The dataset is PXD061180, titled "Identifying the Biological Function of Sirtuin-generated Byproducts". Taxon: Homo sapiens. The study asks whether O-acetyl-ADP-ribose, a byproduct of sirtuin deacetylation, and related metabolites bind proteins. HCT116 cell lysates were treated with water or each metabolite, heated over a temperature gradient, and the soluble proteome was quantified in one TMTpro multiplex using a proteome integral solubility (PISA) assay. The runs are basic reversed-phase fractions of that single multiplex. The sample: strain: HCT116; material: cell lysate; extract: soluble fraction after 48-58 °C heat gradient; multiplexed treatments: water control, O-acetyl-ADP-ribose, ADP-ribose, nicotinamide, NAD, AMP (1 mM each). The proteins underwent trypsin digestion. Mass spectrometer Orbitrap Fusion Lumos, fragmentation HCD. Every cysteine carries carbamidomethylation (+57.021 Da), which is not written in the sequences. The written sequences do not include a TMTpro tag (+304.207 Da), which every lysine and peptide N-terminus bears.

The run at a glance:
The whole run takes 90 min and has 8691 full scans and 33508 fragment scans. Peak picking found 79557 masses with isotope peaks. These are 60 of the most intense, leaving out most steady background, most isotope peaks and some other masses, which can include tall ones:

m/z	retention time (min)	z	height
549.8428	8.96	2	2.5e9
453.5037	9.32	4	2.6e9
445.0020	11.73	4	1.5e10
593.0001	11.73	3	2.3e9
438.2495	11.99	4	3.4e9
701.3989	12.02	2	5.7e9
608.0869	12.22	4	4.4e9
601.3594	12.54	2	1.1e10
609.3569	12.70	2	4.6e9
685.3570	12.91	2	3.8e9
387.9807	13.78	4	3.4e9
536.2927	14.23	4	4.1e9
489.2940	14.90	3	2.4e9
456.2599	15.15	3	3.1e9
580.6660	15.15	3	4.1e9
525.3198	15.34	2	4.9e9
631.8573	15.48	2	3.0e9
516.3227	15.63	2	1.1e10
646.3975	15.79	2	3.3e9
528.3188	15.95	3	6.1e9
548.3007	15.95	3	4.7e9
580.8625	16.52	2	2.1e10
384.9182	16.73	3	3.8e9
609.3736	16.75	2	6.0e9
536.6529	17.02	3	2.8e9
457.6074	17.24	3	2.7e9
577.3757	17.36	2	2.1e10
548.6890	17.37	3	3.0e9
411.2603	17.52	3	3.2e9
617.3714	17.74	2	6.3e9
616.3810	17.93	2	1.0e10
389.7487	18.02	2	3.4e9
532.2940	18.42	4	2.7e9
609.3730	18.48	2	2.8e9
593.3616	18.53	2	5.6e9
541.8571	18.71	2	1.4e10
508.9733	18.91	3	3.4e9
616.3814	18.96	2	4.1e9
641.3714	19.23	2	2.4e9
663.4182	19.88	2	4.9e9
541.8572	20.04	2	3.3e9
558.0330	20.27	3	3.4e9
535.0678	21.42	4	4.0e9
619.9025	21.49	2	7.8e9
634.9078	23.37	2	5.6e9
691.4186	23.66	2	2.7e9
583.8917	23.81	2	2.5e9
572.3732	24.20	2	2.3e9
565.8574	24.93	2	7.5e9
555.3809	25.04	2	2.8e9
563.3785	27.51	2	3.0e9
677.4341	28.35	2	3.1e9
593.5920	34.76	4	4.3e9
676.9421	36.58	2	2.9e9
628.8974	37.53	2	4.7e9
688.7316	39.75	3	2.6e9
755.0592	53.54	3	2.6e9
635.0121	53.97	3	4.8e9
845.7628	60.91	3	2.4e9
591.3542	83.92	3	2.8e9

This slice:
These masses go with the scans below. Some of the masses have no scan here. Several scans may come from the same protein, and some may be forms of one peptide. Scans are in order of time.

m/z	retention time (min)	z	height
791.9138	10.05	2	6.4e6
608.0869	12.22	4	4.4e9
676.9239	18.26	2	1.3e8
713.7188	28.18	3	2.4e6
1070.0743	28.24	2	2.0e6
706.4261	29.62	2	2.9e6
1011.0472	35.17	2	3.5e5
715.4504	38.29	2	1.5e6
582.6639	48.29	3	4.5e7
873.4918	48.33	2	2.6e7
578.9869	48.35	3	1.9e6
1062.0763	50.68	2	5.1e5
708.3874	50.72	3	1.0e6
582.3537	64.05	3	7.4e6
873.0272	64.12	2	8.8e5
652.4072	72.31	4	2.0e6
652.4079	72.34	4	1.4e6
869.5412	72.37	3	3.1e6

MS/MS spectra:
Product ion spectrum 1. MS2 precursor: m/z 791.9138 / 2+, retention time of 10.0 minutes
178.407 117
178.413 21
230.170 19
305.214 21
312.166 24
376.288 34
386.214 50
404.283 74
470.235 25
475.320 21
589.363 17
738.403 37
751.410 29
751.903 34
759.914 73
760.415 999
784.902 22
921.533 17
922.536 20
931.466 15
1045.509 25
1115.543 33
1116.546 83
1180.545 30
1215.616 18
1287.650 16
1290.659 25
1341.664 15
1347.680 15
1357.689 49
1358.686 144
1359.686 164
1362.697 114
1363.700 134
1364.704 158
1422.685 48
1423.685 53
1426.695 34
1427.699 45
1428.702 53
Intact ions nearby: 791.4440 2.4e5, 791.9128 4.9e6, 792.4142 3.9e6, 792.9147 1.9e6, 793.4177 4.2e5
Peak labels: no assignments
Putative peptide: none found

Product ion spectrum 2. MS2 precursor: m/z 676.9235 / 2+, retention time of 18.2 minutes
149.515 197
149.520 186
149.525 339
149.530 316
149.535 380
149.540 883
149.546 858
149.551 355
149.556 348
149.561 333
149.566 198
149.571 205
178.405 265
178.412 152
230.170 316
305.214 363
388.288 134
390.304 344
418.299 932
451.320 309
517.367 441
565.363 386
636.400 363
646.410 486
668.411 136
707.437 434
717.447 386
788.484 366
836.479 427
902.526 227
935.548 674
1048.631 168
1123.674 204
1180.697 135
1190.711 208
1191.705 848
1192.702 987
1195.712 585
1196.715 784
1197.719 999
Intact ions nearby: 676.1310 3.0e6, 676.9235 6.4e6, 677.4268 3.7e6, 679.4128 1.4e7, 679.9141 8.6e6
Peak labels:
* 451.32 = y1 +K
* 565.36 = y2 +N
* 636.40 = y3 +A
* 707.44 = y4 +A
* 836.48 = y5 +E
* 935.55 = y6 +V
* 418.30 = b1 +I
* 517.37 = b2 +V
* 646.41 = b3 +E
* 717.45 = b4 +A
* 788.48 = b5 +A
* 902.53 = b6 +N
* 390.30 = a1
* 668.41 = precursor-NH3++
* 305.21 = intact tag
Putative peptide: IVEAANK
Reliability: near certain, 99%
Could also be: none close

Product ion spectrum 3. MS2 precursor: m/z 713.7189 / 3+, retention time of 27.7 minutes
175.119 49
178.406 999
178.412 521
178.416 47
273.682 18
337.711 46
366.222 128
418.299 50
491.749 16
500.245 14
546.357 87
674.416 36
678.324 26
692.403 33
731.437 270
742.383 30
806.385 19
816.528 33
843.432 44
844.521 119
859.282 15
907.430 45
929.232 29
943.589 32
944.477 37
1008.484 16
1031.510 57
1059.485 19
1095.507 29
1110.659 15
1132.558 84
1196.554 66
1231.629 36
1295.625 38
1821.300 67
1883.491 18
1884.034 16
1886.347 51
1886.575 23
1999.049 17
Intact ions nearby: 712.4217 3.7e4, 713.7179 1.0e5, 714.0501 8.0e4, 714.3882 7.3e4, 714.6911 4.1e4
Peak labels:
* 175.12 = y1 +R
* 678.32 = y5
* 806.39 = y6 +Q
* 907.43 = y7 +T
* 1008.48 = y8 +T
* 1095.51 = y9 +S
* 1196.55 = y10 +T
* 1295.63 = y11 +V
* 418.30 = b1 +L
* 546.36 = b2 +Q
* 674.42 = b3 +Q
* 731.44 = b4 +G
* 844.52 = b5 +I
* 943.59 = b6 +V
* 742.38 = y6-CH4SO
* 843.43 = y7-CH4SO
* 944.48 = y8-CH4SO
* 1031.51 = y9-CH4SO
* 1132.56 = y10-CH4SO
* 1231.63 = y11-CH4SO
* 816.53 = a5
Putative peptide: LQQGIVTSTTQQM[Oxidation]IDR
Reliability: near certain, 99%
Could also be: none close

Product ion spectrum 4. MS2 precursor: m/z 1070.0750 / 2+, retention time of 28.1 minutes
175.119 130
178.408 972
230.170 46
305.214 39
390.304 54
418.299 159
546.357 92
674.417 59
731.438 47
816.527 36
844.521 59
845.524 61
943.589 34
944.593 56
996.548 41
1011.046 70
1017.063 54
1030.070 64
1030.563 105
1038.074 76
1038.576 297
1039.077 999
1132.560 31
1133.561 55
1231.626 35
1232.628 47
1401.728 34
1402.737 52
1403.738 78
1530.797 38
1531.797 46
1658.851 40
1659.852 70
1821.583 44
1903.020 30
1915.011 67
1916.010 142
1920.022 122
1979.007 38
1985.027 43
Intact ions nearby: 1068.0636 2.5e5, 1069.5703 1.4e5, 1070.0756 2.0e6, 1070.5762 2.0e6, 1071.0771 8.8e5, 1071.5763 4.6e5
The same neutral mass as scan 3, in a different charge state and at about the same time. Shared peaks include scan 3's b1, b2, b3, b4, b5, b6 and y1.
Peak labels:
* 175.12 = y1 +R
* 418.30 = b1 +L
* 546.36 = b2 +Q
* 674.42 = b3 +Q
* 731.44 = b4 +G
* 844.52 = b5 +I
* 943.59 = b6 +V
* 1132.56 = y10-CH4SO
* 1231.63 = y11-CH4SO
* 1401.73 = y13-CH4SO
* 390.30 = a1
* 816.53 = a5
* 1038.07 = precursor-CH4SO++
* 305.21 = intact tag
* 845.52 = b5 isotope
* 1232.63 = y11-CH4SO isotope
* 1402.74 = y13-CH4SO isotope
* 1403.74 = y13-CH4SO 2nd isotope
Putative peptide: LQQGIVTSTTQQM[Oxidation]IDR
Reliability: very likely, 90%
Could also be: none close

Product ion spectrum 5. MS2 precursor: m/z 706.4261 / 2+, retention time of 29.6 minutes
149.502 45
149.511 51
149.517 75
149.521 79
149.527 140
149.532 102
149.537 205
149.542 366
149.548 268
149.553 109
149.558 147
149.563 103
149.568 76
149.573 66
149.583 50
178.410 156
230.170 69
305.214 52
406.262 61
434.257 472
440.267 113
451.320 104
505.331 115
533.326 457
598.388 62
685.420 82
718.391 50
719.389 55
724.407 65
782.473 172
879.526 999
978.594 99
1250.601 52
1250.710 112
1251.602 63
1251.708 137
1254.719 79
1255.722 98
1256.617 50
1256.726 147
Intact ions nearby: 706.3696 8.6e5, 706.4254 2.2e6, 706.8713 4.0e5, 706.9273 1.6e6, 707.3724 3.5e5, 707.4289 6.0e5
Peak labels:
* 451.32 = y1 +K
* 598.39 = y2 +F
* 685.42 = y3 +S
* 782.47 = y4 +P
* 879.53 = y5 +P
* 440.27 = y5++
* 978.59 = y6 +V
* 434.26 = b1 +E
* 533.33 = b2 +V
* 406.26 = a1
* 505.33 = a2
* 305.21 = intact tag
Putative peptide: EVPPSFK
Reliability: near certain, 99%
Could also be: none close

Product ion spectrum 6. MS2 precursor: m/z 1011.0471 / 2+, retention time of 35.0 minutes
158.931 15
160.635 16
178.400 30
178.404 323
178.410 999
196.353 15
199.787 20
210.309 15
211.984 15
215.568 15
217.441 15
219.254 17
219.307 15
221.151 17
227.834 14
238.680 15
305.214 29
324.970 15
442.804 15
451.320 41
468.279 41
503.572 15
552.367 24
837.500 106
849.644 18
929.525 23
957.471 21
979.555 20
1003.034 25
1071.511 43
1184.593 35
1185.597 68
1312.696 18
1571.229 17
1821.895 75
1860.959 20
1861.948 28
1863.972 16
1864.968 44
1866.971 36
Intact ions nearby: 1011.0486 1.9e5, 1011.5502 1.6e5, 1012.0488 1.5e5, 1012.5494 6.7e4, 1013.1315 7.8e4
Peak labels:
* 451.32 = y1 +K
* 552.37 = y2 +T
* 837.50 = y5 +PST
* 468.28 = b1 +Y
* 957.47 = b5
* 1071.51 = b6 +N
* 1184.59 = b7 +L
* 305.21 = intact tag
Putative peptide: YLESCNLPSTTK
Reliability: very likely, 90%
Could also be: none close

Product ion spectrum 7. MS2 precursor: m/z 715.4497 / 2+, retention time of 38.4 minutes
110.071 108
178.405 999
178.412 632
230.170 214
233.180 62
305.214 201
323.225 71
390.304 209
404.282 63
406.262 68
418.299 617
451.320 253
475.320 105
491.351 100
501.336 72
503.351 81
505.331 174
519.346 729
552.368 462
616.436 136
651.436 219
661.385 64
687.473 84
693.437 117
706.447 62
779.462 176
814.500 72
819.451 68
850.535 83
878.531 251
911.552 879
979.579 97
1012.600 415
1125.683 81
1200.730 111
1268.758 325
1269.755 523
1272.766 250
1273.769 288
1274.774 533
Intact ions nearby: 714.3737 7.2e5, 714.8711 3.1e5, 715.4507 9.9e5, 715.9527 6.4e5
Peak labels:
* 451.32 = y1 +K
* 552.37 = y2 +T
* 651.44 = y3 +V
* 814.50 = y4 +Y
* 911.55 = y5 +P
* 1012.60 = y6 +T
* 418.30 = b1 +L
* 519.35 = b2 +T
* 779.46 = b4 +PY
* 878.53 = b5 +V
* 979.58 = b6 +T
* 501.34 = b2-H2O
* 390.30 = a1
* 491.35 = a2
* 850.54 = a5
* 706.45 = precursor-H2O++
* 305.21 = intact tag
Putative peptide: LTPYVTK
Reliability: near certain, 99%
Could also be: none close

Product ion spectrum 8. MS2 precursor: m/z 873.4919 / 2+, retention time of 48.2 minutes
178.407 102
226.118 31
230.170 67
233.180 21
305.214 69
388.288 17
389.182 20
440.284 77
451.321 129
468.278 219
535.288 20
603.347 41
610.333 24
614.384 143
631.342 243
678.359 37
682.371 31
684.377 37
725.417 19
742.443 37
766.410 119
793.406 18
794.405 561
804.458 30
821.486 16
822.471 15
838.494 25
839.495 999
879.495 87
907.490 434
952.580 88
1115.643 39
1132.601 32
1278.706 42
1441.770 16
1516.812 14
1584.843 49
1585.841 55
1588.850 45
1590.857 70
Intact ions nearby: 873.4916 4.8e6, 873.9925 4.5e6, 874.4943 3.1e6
Peak labels:
* 451.32 = y1 +K
* 614.38 = y2 +Y
* 742.44 = y3 +Q
* 839.50 = y4 +P
* 952.58 = y5 +I
* 1115.64 = y6 +Y
* 1278.71 = y7 +Y
* 468.28 = b1 +Y
* 631.34 = b2 +Y
* 794.41 = b3 +Y
* 907.49 = b4 +I
* 1132.60 = b6 +PQ
* 725.42 = y3-NH3
* 821.49 = y4-H2O
* 822.47 = y4-NH3
* 440.28 = a1
* 603.35 = a2
* 766.41 = a3
* 879.50 = a4
* 226.12 = internal-PQ
* 389.18 = internal-PQY
* 305.21 = intact tag
Putative peptide: YYYIPQYK
Reliability: near certain, 99%
Could also be: none close

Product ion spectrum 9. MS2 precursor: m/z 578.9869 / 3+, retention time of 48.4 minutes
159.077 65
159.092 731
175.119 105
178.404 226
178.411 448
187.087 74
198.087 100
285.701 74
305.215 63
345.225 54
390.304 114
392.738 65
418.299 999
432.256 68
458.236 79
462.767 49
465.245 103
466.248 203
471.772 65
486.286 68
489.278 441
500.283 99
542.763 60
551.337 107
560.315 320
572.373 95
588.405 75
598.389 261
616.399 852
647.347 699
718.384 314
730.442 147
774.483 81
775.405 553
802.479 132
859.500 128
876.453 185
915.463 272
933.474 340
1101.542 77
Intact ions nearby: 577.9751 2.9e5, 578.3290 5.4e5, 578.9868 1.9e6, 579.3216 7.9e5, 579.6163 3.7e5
Peak labels:
* 175.12 = y1 +R
* 345.23 = y3 +GL
* 432.26 = y4 +S
* 489.28 = y5 +G
* 560.32 = y6 +A
* 647.35 = y7 +S
* 718.38 = y8 +A
* 775.41 = y9 +G
* 876.45 = y10 +T
* 933.47 = y11 +G
* 418.30 = b1 +L
* 616.40 = b3 +PT
* 802.48 = b4 +W
* 859.50 = b5 +G
* 915.46 = y11-H2O
* 458.24 = y11-H2O++
* 1101.54 = y12-H2O
* 598.39 = b3-H2O
* 390.30 = a1
* 588.41 = a3
* 774.48 = a4
* 159.08 = internal-GT
* 159.09 = immonium W
* 305.22 = intact tag
Putative peptide: LPTWGTGASAGSGLR
Reliability: near certain, 99%
Could also be: none close

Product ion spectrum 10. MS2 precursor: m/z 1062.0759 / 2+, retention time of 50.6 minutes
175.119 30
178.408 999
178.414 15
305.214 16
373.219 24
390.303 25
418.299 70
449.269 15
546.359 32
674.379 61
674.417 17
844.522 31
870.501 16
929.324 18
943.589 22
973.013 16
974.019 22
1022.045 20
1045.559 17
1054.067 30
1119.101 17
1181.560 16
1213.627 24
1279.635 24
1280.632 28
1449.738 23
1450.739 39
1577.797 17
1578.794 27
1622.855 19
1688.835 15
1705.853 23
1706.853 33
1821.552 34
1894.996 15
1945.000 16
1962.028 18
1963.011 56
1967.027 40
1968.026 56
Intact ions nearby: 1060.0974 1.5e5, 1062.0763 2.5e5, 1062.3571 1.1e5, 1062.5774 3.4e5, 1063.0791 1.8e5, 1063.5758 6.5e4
Against scan 3, the neutral mass is about 16.00 Da lighter. The peaks in common include that scan's b1, b2, b3, b5, b6 and y1. Shifted by that mass: scan 3's y11 to 1279.64.
Peak labels:
* 175.12 = y1 +R
* 1279.64 = y11
* 1449.74 = y13 +GI
* 1577.80 = y14 +Q
* 1705.85 = y15 +Q
* 418.30 = b1 +L
* 546.36 = b2 +Q
* 674.42 = b3 +Q
* 844.52 = b5 +GI
* 943.59 = b6 +V
* 1688.84 = y15-NH3
* 390.30 = a1
* 305.21 = intact tag
* 1280.63 = y11 isotope
* 1450.74 = y13 isotope
* 1578.79 = y14 isotope
* 1706.85 = y15 isotope
Putative peptide: LQQGIVTSTTQQMIDR
Reliability: very likely, 90%
Could also be: none close

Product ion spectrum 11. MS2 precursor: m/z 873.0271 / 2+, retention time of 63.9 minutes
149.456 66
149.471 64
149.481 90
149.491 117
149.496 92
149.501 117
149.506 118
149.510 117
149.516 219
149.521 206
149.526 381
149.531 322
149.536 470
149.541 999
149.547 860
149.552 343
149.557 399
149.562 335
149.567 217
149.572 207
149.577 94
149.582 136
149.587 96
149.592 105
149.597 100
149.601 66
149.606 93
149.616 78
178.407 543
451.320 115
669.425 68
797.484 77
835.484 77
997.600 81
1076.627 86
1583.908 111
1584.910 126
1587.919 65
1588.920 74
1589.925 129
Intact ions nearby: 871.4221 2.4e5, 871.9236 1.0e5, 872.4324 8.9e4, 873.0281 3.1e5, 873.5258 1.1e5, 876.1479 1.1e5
Peak labels:
* 451.32 = y1 +K
* 669.43 = y3 +FA
* 797.48 = y4 +Q
* 997.60 = y6 +SI
* 835.48 = b6
* 1076.63 = b8 +IQ
Putative peptide: GVSSLSIQFAK
Reliability: very likely, 90%
Could also be: none close

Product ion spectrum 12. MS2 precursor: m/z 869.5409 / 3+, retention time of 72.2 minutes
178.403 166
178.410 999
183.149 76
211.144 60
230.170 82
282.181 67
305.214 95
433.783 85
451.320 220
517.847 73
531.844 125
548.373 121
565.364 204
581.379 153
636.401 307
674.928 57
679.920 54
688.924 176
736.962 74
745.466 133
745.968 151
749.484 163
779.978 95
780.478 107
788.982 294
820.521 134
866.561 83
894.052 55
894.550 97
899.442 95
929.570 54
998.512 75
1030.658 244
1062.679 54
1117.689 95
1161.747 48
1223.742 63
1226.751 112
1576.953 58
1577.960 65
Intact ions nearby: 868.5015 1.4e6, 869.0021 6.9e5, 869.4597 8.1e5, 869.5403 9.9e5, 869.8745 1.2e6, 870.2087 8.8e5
Peak labels:
* 451.32 = y1 +K
* 565.36 = y2 +N
* 636.40 = y3 +A
* 749.48 = y4 +L
* 820.52 = y5 +A
* 1030.66 = y7 +PL
* 1117.69 = y8 +S
* 866.56 = b2 +KE
* 433.78 = b2++
* 1062.68 = b4 +PV
* 531.84 = b4++
* 1161.75 = b5 +V
* 581.38 = b5++
* 688.92 = b8++ +GGT
* 745.47 = b9++ +L
* 1576.95 = b10 +S
* 788.98 = b10++
* 894.05 = b12++ +PL
* 929.57 = b13++ +A
* 679.92 = b8-H2O++
* 779.98 = b10-H2O++
* 183.15 = internal-PL-CO
* 211.14 = internal-PL
* 282.18 = internal-PLA
* 305.21 = intact tag
* 745.97 = b9++ isotope
* 780.48 = b10-H2O++ isotope
* 894.55 = b12++ isotope
* 1577.96 = b10 isotope
Putative peptide: KEPVVGGTLSPLALANK
Reliability: near certain, 99%
Could also be: none close

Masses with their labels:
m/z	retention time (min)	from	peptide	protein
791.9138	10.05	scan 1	unknown	-
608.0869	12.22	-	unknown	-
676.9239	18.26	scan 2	IVEAANK	NDUFAF2
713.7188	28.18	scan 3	LQQGIVTSTTQQM[Oxidation]IDR	CARMIL1
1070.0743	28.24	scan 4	LQQGIVTSTTQQM[Oxidation]IDR	CARMIL1
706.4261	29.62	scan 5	EVPPSFK	CARMIL1
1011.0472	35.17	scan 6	YLESCNLPSTTK	PER1
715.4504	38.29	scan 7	LTPYVTK	PER1
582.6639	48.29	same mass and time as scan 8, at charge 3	YYYIPQYK	NDUFAF2
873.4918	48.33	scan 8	YYYIPQYK	NDUFAF2
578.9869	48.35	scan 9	LPTWGTGASAGSGLR	PER1
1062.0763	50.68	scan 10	LQQGIVTSTTQQMIDR	CARMIL1
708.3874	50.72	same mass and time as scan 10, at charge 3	LQQGIVTSTTQQMIDR	CARMIL1
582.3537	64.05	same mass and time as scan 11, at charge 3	GVSSLSIQFAK	CARMIL1
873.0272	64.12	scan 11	GVSSLSIQFAK	CARMIL1
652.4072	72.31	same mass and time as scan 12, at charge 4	KEPVVGGTLSPLALANK	PER1
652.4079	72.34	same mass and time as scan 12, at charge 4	KEPVVGGTLSPLALANK	PER1
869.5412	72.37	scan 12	KEPVVGGTLSPLALANK	PER1

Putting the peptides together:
- Scans 2 and 8: 2 peptides of NADH dehydrogenase [ubiquinone] 1 alpha subcomplex assembly factor 2 (NDUFAF2, Q8N183). These scans cover residues 32-39 and 51-57 of its 169 residues.
- Scans 3, 4, 5, 10 and 11: 3 peptides of F-actin-uncapping protein LRRC16A (CARMIL1, Q5VZK9). These scans cover residues 292-302, 411-417 and 678-693 of its 1371 residues.
- Scans 6, 7, 9 and 12: 4 peptides of Period circadian protein homolog 1 (PER1, O15534). These scans cover residues 275-289, 318-324, 637-648 and 695-711 of its 1290 residues.